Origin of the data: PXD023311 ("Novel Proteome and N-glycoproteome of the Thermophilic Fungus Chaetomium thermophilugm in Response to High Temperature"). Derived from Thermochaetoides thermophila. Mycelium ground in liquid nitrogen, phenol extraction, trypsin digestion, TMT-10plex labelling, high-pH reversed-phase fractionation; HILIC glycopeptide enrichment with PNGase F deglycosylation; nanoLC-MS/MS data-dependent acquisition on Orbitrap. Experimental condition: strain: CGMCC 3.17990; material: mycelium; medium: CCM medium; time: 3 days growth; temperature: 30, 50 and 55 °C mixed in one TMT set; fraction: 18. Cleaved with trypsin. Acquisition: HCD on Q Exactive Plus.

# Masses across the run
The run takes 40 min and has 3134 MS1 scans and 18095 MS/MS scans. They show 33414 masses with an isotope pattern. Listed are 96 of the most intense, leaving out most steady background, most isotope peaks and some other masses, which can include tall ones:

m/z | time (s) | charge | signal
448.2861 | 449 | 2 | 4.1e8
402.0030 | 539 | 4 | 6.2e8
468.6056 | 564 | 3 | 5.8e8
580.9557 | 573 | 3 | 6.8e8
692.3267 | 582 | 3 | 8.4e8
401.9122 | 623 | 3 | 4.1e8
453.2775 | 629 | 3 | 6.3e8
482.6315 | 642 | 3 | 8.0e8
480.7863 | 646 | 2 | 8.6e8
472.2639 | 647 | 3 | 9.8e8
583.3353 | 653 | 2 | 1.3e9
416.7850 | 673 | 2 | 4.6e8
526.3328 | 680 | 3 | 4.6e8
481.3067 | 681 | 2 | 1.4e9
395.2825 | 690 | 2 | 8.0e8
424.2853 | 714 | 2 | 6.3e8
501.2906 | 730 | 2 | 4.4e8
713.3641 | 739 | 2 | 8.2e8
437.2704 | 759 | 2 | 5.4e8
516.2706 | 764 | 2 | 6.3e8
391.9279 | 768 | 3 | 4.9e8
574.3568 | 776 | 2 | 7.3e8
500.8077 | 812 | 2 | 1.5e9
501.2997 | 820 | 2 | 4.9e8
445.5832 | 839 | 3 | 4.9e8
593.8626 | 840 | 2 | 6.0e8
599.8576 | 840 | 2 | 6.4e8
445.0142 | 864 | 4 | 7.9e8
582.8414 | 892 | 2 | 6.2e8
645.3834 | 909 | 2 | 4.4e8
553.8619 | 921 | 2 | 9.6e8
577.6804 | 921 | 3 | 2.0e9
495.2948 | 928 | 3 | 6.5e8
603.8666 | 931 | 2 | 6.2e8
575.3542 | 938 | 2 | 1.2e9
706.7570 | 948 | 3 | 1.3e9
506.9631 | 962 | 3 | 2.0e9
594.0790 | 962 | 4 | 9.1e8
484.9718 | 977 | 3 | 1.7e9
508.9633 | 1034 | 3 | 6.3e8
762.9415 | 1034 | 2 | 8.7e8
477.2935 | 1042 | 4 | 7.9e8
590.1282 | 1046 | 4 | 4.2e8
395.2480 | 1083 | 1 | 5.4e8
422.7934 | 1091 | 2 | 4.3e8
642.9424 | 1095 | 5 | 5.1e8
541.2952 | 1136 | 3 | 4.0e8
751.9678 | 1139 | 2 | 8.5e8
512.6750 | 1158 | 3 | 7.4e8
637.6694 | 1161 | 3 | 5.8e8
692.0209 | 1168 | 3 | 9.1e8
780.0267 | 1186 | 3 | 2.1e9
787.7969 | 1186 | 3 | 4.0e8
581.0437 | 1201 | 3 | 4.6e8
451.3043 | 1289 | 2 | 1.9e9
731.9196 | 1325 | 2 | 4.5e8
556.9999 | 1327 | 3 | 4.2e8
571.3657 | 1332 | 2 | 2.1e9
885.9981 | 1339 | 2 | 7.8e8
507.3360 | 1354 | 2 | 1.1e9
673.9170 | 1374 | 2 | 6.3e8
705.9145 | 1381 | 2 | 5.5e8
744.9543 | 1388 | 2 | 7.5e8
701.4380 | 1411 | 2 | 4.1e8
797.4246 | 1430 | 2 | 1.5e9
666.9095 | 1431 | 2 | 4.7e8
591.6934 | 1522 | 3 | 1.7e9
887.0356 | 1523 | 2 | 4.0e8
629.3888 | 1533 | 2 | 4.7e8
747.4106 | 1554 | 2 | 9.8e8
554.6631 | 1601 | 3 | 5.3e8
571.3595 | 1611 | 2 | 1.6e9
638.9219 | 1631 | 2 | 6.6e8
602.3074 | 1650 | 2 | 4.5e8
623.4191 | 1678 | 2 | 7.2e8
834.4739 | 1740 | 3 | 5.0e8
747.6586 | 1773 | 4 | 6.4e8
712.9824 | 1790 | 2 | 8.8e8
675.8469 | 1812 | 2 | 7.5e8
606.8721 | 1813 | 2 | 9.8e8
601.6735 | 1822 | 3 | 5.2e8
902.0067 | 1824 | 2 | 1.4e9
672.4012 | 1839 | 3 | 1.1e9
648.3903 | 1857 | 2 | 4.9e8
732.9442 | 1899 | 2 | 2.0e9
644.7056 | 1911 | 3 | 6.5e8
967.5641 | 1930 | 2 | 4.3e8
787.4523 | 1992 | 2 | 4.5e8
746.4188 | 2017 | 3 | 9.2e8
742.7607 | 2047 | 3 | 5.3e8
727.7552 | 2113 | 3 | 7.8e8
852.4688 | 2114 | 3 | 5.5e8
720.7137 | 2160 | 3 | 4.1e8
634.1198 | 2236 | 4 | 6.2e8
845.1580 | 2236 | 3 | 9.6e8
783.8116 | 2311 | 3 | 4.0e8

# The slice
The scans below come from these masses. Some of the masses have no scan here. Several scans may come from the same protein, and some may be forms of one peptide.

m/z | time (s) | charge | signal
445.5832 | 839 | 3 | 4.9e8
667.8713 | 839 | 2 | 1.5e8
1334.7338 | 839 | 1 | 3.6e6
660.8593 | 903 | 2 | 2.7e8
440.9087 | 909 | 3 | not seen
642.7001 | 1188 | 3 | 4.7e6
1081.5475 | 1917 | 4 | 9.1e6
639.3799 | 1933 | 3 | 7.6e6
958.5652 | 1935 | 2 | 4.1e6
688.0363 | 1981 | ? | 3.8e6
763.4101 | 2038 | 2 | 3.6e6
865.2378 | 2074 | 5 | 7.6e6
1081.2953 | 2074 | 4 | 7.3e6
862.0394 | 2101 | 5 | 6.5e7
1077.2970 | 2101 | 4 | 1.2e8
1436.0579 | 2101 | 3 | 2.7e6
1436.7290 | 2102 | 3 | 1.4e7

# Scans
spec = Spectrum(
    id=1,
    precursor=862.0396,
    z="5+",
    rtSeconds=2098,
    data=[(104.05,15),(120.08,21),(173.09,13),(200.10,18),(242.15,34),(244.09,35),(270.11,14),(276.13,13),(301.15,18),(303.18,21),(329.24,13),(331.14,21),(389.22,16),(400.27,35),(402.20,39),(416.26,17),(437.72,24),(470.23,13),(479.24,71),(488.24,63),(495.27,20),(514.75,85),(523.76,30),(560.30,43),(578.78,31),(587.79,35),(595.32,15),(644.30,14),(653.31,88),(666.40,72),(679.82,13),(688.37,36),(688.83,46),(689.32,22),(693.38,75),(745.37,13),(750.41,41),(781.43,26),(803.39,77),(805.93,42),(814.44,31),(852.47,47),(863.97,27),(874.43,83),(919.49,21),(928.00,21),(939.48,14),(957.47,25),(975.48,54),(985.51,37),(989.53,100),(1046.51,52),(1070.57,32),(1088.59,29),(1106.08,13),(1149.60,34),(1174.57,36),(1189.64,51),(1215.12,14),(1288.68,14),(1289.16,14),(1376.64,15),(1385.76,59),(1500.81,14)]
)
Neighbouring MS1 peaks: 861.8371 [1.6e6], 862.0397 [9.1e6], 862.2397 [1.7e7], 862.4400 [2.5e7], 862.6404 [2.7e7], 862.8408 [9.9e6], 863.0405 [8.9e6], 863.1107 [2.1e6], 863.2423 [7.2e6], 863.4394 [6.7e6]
Explained peaks:
  303.18 y3 +AGR
  416.26 y4 +I
  666.40 y6 +HL
  781.43 y7 +D
  852.47 y8 +A
  989.53 y9 +H
  495.27 y9++
  1088.59 y10 +V
  1189.64 y11 +T
  595.32 y11++
  1385.76 y13 +PV
  693.38 y13++
  750.41 y14++ +N
  814.44 y15++ +Q
  863.97 y16++ +V
  928.00 y17++ +Q
  985.51 y18++ +D
  1070.57 y20++ +GL
  1106.08 y21++ +A
  1149.60 y22++ +S
  1215.12 y23++ +M
  329.24 b1 +(+229.16)-V
  400.27 b2 +A
  560.30 b3 +C(+57.02)
  688.37 b4 +Q
  803.39 b5 +D
  874.43 b6 +A
  975.48 b7 +T
  1046.51 b8 +A
  1174.57 b9 +Q
  1376.64 b11 +MA
  805.93 y15-NH3++
  919.49 y17-NH3++
  957.47 b7-H2O
  173.09 int AT
  200.10 int AQ
  242.15 int LQ
  244.09 int QD
  276.13 int QF
  301.15 int TAQ
  331.14 int AQM
  389.22 int LQF
  470.23 int QVQN
  104.05 imm. M
  120.08 imm. F
Candidate: (+229.16)-VAC(+57.02)QDATAQMAILQFMSAGLDQVQNPVTVHADHLIAGR, probability 99%
Protein: Aconitate hydratase, mitochondrial (CTHT_0048840, G0SB45, Chaetomium thermophilum)

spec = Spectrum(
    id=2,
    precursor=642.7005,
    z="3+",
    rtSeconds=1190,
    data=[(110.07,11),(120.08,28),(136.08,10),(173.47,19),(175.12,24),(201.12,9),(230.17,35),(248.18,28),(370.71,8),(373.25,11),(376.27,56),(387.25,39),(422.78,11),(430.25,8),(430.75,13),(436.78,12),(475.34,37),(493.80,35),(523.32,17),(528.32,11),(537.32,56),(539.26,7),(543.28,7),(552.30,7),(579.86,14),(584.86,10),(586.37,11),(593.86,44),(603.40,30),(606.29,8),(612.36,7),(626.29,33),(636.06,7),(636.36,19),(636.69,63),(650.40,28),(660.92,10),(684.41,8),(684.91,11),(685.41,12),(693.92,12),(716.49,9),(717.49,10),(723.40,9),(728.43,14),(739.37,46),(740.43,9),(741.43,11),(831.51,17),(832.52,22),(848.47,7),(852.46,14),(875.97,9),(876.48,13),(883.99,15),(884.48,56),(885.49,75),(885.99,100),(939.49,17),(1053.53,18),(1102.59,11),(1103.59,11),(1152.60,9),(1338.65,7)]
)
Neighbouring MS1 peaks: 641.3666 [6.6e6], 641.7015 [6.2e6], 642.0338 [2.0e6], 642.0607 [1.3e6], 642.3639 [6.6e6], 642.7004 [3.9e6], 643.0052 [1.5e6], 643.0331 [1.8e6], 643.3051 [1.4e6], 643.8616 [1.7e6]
Explained peaks:
  175.12 y1 +R
  539.26 y4 +SYN
  626.29 y5 +S
  739.37 y6 +I
  852.46 y7 +I
  939.49 y8 +S
  1053.53 y9 +N
  1152.60 y10 +V
  387.25 b3++ +(+229.16)-K(+229.16)GE
  436.78 b4++ +V
  493.80 b5++ +N
  537.32 b6++ +S
  593.86 b7++ +I
  650.40 b8++ +I
  693.92 b9++ +S
  528.32 b6-H2O++
  584.86 b7-H2O++
  684.91 b9-H2O++
  685.41 b9-NH3++
  728.43 b10-H2O++
  636.36 precursor-H2O+++
  636.69 precursor-NH3+++
  201.12 int SI
  136.08 imm. Y
  230.17 tag ion
Candidate: (+229.16)-K(+229.16)GEVNSIISSYNR via the M+1 peak, probability 99%
Protein: Aconitate hydratase, mitochondrial (CTHT_0048840, G0SB45, Chaetomium thermophilum)

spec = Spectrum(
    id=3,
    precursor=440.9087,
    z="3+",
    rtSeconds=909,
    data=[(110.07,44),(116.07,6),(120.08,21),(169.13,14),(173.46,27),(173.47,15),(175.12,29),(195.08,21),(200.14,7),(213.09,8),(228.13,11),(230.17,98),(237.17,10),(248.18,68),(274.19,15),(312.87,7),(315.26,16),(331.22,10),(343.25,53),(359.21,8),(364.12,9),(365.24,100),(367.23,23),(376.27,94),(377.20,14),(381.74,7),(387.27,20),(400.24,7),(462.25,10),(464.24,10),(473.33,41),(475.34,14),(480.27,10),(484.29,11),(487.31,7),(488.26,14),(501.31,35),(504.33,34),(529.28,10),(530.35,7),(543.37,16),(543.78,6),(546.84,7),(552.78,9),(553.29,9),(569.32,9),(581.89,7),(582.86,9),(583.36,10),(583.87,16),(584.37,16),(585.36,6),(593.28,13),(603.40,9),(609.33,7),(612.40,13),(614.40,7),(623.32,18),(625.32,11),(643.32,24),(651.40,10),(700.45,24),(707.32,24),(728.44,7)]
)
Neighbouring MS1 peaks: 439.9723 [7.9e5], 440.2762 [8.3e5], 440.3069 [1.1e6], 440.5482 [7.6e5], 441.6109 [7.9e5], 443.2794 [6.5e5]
Explained peaks:
  175.12 y1 +R
  274.19 y2 +V
  387.27 y3 +I
  501.31 y4 +N
  614.40 y5 +L
  728.44 y6 +N
  377.20 b1 +(+229.16)-M(+15.99)
  464.24 b2 +S
  593.28 b3 +E
  707.32 b4 +N
  484.29 y4-NH3
  400.24 b2-CH4SO
  529.28 b3-CH4SO
  643.32 b4-CH4SO
  230.17 tag ion
Candidate: (+229.16)-M(+15.99)SENLNIVR, probability 90%
Protein: Aconitate hydratase, mitochondrial (CTHT_0048840, G0SB45, Chaetomium thermophilum)

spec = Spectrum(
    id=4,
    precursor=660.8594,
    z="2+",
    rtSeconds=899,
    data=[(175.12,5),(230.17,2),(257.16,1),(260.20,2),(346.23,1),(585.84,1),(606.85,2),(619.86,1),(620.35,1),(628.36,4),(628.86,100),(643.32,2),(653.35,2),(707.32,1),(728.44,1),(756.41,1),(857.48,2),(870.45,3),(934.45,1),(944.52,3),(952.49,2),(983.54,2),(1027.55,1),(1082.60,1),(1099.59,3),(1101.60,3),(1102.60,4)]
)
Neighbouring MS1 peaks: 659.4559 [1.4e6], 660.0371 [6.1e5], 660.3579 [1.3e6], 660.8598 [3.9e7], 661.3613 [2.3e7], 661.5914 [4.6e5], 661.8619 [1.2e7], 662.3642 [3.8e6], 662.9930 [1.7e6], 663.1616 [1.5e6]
Same neutral mass as scan 3, at another charge and at about the same time. Shared peaks include that scan's b4, y1 and y6.
Explained peaks:
  175.12 y1 +R
  728.44 y6
  857.48 y7 +E
  944.52 y8 +S
  707.32 b4
  934.45 b6 +LN
  257.16 y2-NH3
  643.32 b4-CH4SO
  756.41 b5-CH4SO
  870.45 b6-CH4SO
  983.54 b7-CH4SO
  1082.60 b8-CH4SO
  628.86 precursor-CH4SO++
  230.17 tag ion
Candidate: (+229.16)-M(+15.99)SENLNIVR, probability 90%
Protein: Aconitate hydratase, mitochondrial (CTHT_0048840, G0SB45, Chaetomium thermophilum)

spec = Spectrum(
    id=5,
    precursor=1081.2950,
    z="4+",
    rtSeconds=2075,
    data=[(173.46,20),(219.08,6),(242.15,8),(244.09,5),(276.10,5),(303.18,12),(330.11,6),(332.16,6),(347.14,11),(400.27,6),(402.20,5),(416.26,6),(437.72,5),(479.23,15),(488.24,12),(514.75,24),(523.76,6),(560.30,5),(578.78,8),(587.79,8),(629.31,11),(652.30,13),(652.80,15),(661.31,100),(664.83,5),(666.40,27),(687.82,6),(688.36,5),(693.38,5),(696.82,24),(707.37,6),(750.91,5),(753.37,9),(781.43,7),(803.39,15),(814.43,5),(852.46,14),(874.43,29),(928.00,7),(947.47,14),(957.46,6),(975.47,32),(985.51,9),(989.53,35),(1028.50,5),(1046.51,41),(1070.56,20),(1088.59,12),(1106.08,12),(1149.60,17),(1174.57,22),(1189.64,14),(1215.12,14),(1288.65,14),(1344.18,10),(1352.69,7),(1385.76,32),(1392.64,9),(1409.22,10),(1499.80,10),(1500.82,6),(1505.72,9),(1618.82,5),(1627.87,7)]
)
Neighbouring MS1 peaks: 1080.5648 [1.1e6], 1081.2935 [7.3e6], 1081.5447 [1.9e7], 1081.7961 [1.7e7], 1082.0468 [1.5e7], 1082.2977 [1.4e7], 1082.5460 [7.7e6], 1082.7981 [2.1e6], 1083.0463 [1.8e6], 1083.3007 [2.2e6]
Relative to scan 1, this peptide measures about 15.99 Da heavier. Recurring here: scan 1's y13++, y15++, y17++, y18++, y20++, y21++, y22++ and y23++. Shifted by that mass: that scan's b11 to 1392.64.
Explained peaks:
  303.18 y3 +AGR
  416.26 y4 +I
  666.40 y6 +HL
  781.43 y7 +D
  852.46 y8 +A
  989.53 y9 +H
  1088.59 y10 +V
  1189.64 y11 +T
  1385.76 y13 +PV
  693.38 y13++
  1499.80 y14 +N
  1627.87 y15 +Q
  814.43 y15++
  928.00 y17++ +QV
  985.51 y18++ +D
  1070.56 y20++ +GL
  1106.08 y21++ +A
  1149.60 y22++ +S
  1215.12 y23++ +M
  1288.65 y24++ +F
  1352.69 y25++ +Q
  1409.22 y26++ +L
  400.27 b2 +(+229.16)-VA
  560.30 b3 +C(+57.02)
  688.36 b4 +Q
  803.39 b5 +D
  874.43 b6 +A
  975.47 b7 +T
  1046.51 b8 +A
  1174.57 b9 +Q
  1392.64 b11 +M(+15.99)A
  1505.72 b12 +I
  1618.82 b13 +L
  1344.18 y25-NH3++
  957.46 b7-H2O
  1028.50 b8-H2O
  219.08 int M(+15.99)A
  242.15 int LQ
  244.09 int QD
  276.10 int QM(+15.99)
  332.16 int M(+15.99)AI
  347.14 int AQM(+15.99)
Candidate: (+229.16)-VAC(+57.02)QDATAQM(+15.99)AILQFMSAGLDQVQNPVTVHADHLIAGR, probability 99%
Protein: Aconitate hydratase, mitochondrial (CTHT_0048840, G0SB45, Chaetomium thermophilum)

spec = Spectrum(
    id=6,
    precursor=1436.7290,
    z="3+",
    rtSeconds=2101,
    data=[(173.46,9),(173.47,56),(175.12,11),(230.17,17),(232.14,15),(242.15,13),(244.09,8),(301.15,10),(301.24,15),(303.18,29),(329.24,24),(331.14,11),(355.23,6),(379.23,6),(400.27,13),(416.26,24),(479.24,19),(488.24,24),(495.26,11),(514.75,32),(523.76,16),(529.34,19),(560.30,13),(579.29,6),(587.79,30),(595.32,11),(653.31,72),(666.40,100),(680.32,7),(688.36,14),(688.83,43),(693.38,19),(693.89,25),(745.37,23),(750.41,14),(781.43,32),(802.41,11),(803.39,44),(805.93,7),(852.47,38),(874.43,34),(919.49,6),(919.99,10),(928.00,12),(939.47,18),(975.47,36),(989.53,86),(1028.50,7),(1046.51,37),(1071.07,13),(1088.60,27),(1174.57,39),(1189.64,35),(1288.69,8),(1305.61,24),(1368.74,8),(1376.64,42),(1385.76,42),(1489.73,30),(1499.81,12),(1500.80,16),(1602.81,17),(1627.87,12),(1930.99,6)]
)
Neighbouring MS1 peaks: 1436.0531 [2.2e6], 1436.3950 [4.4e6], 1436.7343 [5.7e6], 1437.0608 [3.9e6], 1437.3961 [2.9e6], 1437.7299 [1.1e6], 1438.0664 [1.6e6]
Explained peaks:
  175.12 y1 +R
  232.14 y2 +G
  303.18 y3 +A
  416.26 y4 +I
  529.34 y5 +L
  666.40 y6 +H
  781.43 y7 +D
  852.47 y8 +A
  989.53 y9 +H
  495.26 y9++
  1088.60 y10 +V
  1189.64 y11 +T
  595.32 y11++
  1385.76 y13 +PV
  693.38 y13++
  1499.81 y14 +N
  750.41 y14++
  1627.87 y15 +Q
  928.00 y17++ +QV
  329.24 b1 +(+229.16)-V
  400.27 b2 +A
  560.30 b3 +C(+57.02)
  688.36 b4 +Q
  803.39 b5 +D
  874.43 b6 +A
  975.47 b7 +T
  1046.51 b8 +A
  1174.57 b9 +Q
  1305.61 b10 +M
  1376.64 b11 +A
  1489.73 b12 +I
  1602.81 b13 +L
  1368.74 y13-NH3
  919.49 y17-NH3++
  1028.50 b8-H2O
  301.24 a1
  242.15 int LQ
  244.09 int QD
  301.15 int TAQ
  331.14 int AQM
  355.23 int ILQ
  230.17 tag ion
  693.89 y13++ 13C
  919.99 y17-NH3++ 13C
  1500.80 y14 13C
Candidate: (+229.16)-VAC(+57.02)QDATAQMAILQFMSAGLDQVQNPVTVHADHLIAGR via the M+2 peak, probability 98%
Protein: Aconitate hydratase, mitochondrial (CTHT_0048840, G0SB45, Chaetomium thermophilum)

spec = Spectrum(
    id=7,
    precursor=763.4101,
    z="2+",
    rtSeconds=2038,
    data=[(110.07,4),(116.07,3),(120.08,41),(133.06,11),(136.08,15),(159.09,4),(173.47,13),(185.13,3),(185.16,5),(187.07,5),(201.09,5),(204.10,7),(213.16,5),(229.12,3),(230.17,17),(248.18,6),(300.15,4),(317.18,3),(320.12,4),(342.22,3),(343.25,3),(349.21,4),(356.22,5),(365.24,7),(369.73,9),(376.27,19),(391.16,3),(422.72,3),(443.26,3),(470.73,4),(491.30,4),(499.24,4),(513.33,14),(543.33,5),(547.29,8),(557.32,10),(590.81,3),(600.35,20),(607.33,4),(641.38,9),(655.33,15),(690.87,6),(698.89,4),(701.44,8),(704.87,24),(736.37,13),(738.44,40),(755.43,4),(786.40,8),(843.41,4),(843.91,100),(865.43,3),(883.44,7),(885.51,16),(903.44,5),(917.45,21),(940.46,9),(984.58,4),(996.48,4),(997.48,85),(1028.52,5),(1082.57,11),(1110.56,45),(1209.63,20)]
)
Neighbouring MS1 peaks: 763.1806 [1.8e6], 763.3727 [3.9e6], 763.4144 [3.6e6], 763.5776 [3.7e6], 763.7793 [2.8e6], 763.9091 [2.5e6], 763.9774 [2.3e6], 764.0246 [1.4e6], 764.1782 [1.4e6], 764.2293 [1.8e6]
Explained peaks:
  133.06 y1 +N
  204.10 y2 +A
  317.18 y3 +L
  607.33 b3 +(+229.16)-TFE
  736.37 b4 +E
  883.44 b5 +F
  940.46 b6 +G
  997.48 b7 +G
  1110.56 b8 +I
  1209.63 b9 +V
  187.07 y2-NH3
  300.15 y3-NH3
  865.43 b5-H2O
  1082.57 a8
  391.16 int EFGG
  120.08 imm. F
  230.17 tag ion
Candidate: (+229.16)-TFEEFGGIVLAN, probability 99%
Protein: Aconitate hydratase, mitochondrial (CTHT_0048840, G0SB45, Chaetomium thermophilum)

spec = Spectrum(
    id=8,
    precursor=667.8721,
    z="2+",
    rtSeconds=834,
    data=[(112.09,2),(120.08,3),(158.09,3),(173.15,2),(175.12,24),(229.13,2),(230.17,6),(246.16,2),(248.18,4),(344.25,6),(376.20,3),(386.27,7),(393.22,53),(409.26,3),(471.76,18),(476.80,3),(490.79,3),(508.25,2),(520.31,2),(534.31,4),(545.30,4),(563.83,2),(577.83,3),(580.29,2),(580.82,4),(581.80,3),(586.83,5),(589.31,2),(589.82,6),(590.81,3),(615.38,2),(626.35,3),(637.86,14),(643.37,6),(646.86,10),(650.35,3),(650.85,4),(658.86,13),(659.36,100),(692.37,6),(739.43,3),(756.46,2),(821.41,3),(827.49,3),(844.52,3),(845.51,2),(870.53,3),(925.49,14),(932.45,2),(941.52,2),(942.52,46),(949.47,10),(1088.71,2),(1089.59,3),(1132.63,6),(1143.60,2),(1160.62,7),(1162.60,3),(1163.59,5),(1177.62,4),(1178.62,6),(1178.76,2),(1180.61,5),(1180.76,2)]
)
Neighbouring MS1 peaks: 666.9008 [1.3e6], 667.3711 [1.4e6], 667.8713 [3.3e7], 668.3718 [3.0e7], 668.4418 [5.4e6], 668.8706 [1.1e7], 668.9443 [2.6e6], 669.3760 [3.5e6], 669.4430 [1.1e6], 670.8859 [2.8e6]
Explained peaks:
  175.12 y1 +R
  246.16 y2 +A
  393.22 y3 +F
  508.25 y4 +D
  692.37 y6 +IA
  821.41 y7 +E
  949.47 y8 +Q
  386.27 b1 +(+229.16)-R
  643.37 b3 +QE
  756.46 b4 +I
  827.49 b5 +A
  942.52 b6 +D
  471.76 b6++
  1089.59 b7 +F
  545.30 b7++
  1160.62 b8 +A
  580.82 b8++
  158.09 y1-NH3
  229.13 y2-NH3
  376.20 y3-NH3
  932.45 y8-NH3
  626.35 b3-NH3
  739.43 b4-NH3
  925.49 b6-NH3
  1143.60 b8-NH3
  615.38 a3
  1132.63 a8
  658.86 precursor-H2O++
  659.36 precursor-NH3++
  112.09 imm. R-NH3
  120.08 imm. F
  230.17 tag ion
Candidate: (+229.16)-RQEIADFAR, probability 99%
Protein: Aconitate hydratase, mitochondrial (CTHT_0048840, G0SB45, Chaetomium thermophilum)

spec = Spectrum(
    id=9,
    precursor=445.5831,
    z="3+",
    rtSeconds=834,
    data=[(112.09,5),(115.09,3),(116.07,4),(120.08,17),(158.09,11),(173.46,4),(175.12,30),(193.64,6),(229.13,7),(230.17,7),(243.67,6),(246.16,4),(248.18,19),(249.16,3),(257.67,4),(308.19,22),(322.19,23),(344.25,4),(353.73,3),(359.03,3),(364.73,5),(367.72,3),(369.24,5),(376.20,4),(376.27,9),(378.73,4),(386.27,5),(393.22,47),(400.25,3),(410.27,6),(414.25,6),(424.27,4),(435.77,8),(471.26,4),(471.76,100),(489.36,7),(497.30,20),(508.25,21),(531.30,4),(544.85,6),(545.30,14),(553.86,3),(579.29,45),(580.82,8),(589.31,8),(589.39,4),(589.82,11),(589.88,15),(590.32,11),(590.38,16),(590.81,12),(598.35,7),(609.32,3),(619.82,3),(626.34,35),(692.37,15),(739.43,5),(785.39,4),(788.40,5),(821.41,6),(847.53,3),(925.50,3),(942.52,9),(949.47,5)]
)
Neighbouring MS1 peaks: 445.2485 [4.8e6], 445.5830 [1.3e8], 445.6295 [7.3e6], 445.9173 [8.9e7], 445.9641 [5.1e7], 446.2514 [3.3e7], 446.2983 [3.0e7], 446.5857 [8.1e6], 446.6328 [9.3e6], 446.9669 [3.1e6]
Same neutral mass as scan 8, at another charge and at about the same time. Shared peaks include scan 8's b8++, y1, y2, y3, y4, y6, y7 and y8.
Explained peaks:
  175.12 y1 +R
  246.16 y2 +A
  393.22 y3 +F
  508.25 y4 +D
  579.29 y5 +A
  692.37 y6 +I
  821.41 y7 +E
  949.47 y8 +Q
  386.27 b1 +(+229.16)-R
  193.64 b1++
  257.67 b2++ +Q
  322.19 b3++ +E
  378.73 b4++ +I
  414.25 b5++ +A
  942.52 b6 +D
  471.76 b6++
  545.30 b7++ +F
  580.82 b8++ +A
  158.09 y1-NH3
  229.13 y2-NH3
  376.20 y3-NH3
  497.30 b2-NH3
  249.16 b2-NH3++
  626.34 b3-NH3
  739.43 b4-NH3
  925.50 b6-NH3
  112.09 imm. R-NH3
  120.08 imm. F
  230.17 tag ion
Candidate: (+229.16)-RQEIADFAR, probability 99%
Protein: Aconitate hydratase, mitochondrial (CTHT_0048840, G0SB45, Chaetomium thermophilum)

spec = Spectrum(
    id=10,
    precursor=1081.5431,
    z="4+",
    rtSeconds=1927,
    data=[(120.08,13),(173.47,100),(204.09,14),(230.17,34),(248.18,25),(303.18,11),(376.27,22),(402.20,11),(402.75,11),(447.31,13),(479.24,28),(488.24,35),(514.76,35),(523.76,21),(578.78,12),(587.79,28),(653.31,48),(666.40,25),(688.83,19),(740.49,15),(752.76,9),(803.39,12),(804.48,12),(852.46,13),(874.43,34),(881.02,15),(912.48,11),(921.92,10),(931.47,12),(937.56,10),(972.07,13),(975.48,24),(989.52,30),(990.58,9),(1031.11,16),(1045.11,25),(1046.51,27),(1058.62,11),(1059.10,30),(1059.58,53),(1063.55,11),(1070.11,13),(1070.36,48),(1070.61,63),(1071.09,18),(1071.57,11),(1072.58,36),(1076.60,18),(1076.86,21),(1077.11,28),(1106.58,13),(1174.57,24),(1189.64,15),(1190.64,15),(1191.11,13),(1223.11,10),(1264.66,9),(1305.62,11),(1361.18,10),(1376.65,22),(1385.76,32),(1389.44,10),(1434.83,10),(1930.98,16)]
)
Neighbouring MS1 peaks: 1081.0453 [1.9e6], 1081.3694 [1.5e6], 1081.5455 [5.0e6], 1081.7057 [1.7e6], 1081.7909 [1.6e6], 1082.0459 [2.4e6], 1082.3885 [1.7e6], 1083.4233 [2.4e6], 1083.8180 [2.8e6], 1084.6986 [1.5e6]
Explained peaks:
  303.18 y3 +AGR
  666.40 y6 +HLI
  852.46 y8 +AD
  989.52 y9 +H
  1189.64 y11 +TV
  1385.76 y13 +PV
  1223.11 y23++
  803.39 b5
  874.43 b6 +A
  975.48 b7 +T
  1046.51 b8 +A
  1174.57 b9 +Q
  1376.65 b11 +MA
  1071.57 y10-NH3
  1191.11 y23-CH4SO++
  120.08 imm. F
  230.17 tag ion
  1190.64 y11 13C
Candidate: (+229.16)-VAC(+57.02)QDATAQMAILQFM(+15.99)SAGLDQVQNPVTVHADHLIAGR via the M+1 peak, probability 40%; or (+229.16)-VAC(+57.02)QDATAQMAILQFM(+15.99)SAGLDQVQN(+0.98)PVTVHADHLIAGR, probability 25%; or (+229.16)-VAC(+57.02)QDATAQMAILQ(+0.98)FM(+15.99)SAGLDQVQNPVTVHADHLIAGR, probability 15%; or (+229.16)-VAC(+57.02)QDATAQMAILQFM(+15.99)SAGLDQ(+0.98)VQNPVTVHADHLIAGR, probability 5%
Deamidation and a 13C precursor both add about 1 Da.
Protein: Aconitate hydratase, mitochondrial (CTHT_0048840, G0SB45, Chaetomium thermophilum)

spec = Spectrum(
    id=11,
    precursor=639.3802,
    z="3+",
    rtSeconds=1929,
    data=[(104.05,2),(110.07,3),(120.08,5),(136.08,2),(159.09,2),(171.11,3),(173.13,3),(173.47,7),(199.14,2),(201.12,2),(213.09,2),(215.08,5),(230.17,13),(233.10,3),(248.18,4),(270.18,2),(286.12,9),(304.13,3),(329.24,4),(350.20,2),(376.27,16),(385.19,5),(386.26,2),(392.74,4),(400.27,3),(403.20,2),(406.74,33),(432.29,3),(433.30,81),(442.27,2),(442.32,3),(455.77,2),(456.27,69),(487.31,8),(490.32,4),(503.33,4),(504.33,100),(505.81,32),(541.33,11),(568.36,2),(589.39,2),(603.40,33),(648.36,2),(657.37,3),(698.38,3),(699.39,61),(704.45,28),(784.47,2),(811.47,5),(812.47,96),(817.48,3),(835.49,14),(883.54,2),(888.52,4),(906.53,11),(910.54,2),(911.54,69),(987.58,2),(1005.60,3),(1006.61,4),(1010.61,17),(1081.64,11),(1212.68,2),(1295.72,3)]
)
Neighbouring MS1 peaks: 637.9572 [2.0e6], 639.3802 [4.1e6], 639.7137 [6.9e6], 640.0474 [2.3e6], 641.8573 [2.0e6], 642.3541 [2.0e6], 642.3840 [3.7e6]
Explained peaks:
  376.27 y1 +K(+229.16)
  433.30 y2 +G
  504.33 y3 +A
  603.40 y4 +V
  704.45 y5 +T
  835.49 y6 +M
  906.53 y7 +A
  1005.60 y8 +V
  329.24 b1 +(+229.16)-V
  400.27 b2 +A
  487.31 b3 +S
  699.39 b5 +PD
  812.47 b6 +I
  911.54 b7 +V
  1010.61 b8 +V
  1081.64 b9 +A
  1212.68 b10 +M
  817.48 y6-H2O
  888.52 y7-H2O
  987.58 y8-H2O
  1295.72 b11-H2O
  784.47 a6
  883.54 a7
  171.11 int VA
  173.13 int TV-CO
  199.14 int VV
  201.12 int TV
  213.09 int PD
  215.08 int MT-H2O
  233.10 int MT
  270.18 int VVA
  286.12 int AMT-H2O
  304.13 int AMT
  403.20 int VAMT
  104.05 imm. M
  230.17 tag ion
Candidate: (+229.16)-VASPDIVVAMTVAGK(+229.16), probability 99%
Protein: Aconitate hydratase, mitochondrial (CTHT_0048840, G0SB45, Chaetomium thermophilum)

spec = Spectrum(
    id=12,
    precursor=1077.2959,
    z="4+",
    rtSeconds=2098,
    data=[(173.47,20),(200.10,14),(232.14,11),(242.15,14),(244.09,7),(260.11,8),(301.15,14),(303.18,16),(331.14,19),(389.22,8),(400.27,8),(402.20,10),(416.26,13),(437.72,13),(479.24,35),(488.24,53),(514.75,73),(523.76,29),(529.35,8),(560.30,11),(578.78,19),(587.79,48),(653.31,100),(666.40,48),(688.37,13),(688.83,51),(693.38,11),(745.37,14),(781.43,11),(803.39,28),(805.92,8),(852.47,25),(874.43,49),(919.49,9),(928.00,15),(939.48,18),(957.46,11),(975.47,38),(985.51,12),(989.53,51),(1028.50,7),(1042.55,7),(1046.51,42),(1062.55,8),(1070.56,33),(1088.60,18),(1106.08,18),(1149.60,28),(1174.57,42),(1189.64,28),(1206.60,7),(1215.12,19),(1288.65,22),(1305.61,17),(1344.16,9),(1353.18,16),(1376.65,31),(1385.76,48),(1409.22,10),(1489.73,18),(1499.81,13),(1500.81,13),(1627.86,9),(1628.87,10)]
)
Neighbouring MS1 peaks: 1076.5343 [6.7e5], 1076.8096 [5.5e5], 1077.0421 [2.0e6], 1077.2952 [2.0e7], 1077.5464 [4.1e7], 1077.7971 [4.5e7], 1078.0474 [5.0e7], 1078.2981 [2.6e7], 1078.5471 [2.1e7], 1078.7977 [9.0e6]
The same neutral mass as scan 1, at another charge and at about the same time. The peaks in common include scan 1's y13, y13++, y17++, y18++, y20++, y21++, y22++ and y23++.
Explained peaks:
  232.14 y2 +GR
  303.18 y3 +A
  416.26 y4 +I
  529.35 y5 +L
  666.40 y6 +H
  781.43 y7 +D
  852.47 y8 +A
  989.53 y9 +H
  1088.60 y10 +V
  1189.64 y11 +T
  1385.76 y13 +PV
  693.38 y13++
  1499.81 y14 +N
  1627.86 y15 +Q
  928.00 y17++ +QV
  985.51 y18++ +D
  1070.56 y20++ +GL
  1106.08 y21++ +A
  1149.60 y22++ +S
  1215.12 y23++ +M
  1288.65 y24++ +F
  1409.22 y26++ +LQ
  400.27 b2 +(+229.16)-VA
  560.30 b3 +C(+57.02)
  688.37 b4 +Q
  803.39 b5 +D
  874.43 b6 +A
  975.47 b7 +T
  1046.51 b8 +A
  1174.57 b9 +Q
  1305.61 b10 +M
  1376.65 b11 +A
  1489.73 b12 +I
  805.92 y15-NH3++
  919.49 y17-NH3++
  1206.60 y23-NH3++
  1344.16 y25-NH3++
  957.46 b7-H2O
  1028.50 b8-H2O
  200.10 int AQ
  242.15 int LQ
  244.09 int QD
  260.11 int QM
  301.15 int TAQ
  331.14 int AQM
  389.22 int LQF
  1500.81 y14 13C
  1628.87 y15 13C
Candidate: (+229.16)-VAC(+57.02)QDATAQMAILQFMSAGLDQVQNPVTVHADHLIAGR, probability 99%
Protein: Aconitate hydratase, mitochondrial (CTHT_0048840, G0SB45, Chaetomium thermophilum)

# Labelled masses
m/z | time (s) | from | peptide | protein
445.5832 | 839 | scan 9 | (+229.16)-RQEIADFAR | Aconitate hydratase, mitochondrial (G0SB45)
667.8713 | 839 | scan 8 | (+229.16)-RQEIADFAR | Aconitate hydratase, mitochondrial (G0SB45)
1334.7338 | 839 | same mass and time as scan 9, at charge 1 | (+229.16)-RQEIADFAR | Aconitate hydratase, mitochondrial (G0SB45)
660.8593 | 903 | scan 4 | (+229.16)-M(+15.99)SENLNIVR | Aconitate hydratase, mitochondrial (G0SB45)
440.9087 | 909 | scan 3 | (+229.16)-M(+15.99)SENLNIVR | Aconitate hydratase, mitochondrial (G0SB45)
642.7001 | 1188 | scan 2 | (+229.16)-K(+229.16)GEVNSIISSYNR via the M+1 peak | Aconitate hydratase, mitochondrial (G0SB45)
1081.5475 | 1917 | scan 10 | (+229.16)-VAC(+57.02)QDATAQMAILQFM(+15.99)SAGLDQVQNPVTVHADHLIAGR via the M+1 peak (uncertain) | Aconitate hydratase, mitochondrial (G0SB45)
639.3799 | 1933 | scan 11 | (+229.16)-VASPDIVVAMTVAGK(+229.16) | Aconitate hydratase, mitochondrial (G0SB45)
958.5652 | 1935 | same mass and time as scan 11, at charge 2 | (+229.16)-VASPDIVVAMTVAGK(+229.16) | Aconitate hydratase, mitochondrial (G0SB45)
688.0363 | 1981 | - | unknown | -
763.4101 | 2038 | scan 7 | (+229.16)-TFEEFGGIVLAN | Aconitate hydratase, mitochondrial (G0SB45)
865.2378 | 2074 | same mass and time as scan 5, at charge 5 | (+229.16)-VAC(+57.02)QDATAQM(+15.99)AILQFMSAGLDQVQNPVTVHADHLIAGR | Aconitate hydratase, mitochondrial (G0SB45)
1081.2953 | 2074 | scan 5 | (+229.16)-VAC(+57.02)QDATAQM(+15.99)AILQFMSAGLDQVQNPVTVHADHLIAGR | Aconitate hydratase, mitochondrial (G0SB45)
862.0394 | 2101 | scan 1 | (+229.16)-VAC(+57.02)QDATAQMAILQFMSAGLDQVQNPVTVHADHLIAGR | Aconitate hydratase, mitochondrial (G0SB45)
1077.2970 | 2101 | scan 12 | (+229.16)-VAC(+57.02)QDATAQMAILQFMSAGLDQVQNPVTVHADHLIAGR | Aconitate hydratase, mitochondrial (G0SB45)
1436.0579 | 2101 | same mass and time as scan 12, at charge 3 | (+229.16)-VAC(+57.02)QDATAQMAILQFMSAGLDQVQNPVTVHADHLIAGR | Aconitate hydratase, mitochondrial (G0SB45)
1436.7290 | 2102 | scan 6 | (+229.16)-VAC(+57.02)QDATAQMAILQFMSAGLDQVQNPVTVHADHLIAGR via the M+2 peak | Aconitate hydratase, mitochondrial (G0SB45)

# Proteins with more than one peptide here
- Scans 1, 2, 3, 4, 5, 6, 7, 8, 9, 10, 11 and 12: 6 peptides of Aconitate hydratase, mitochondrial (CTHT_0048840, G0SB45, Chaetomium thermophilum). These scans cover residues 54-62, 102-139, 296-304, 419-430, 446-458 and 474-488 of its 764 residues.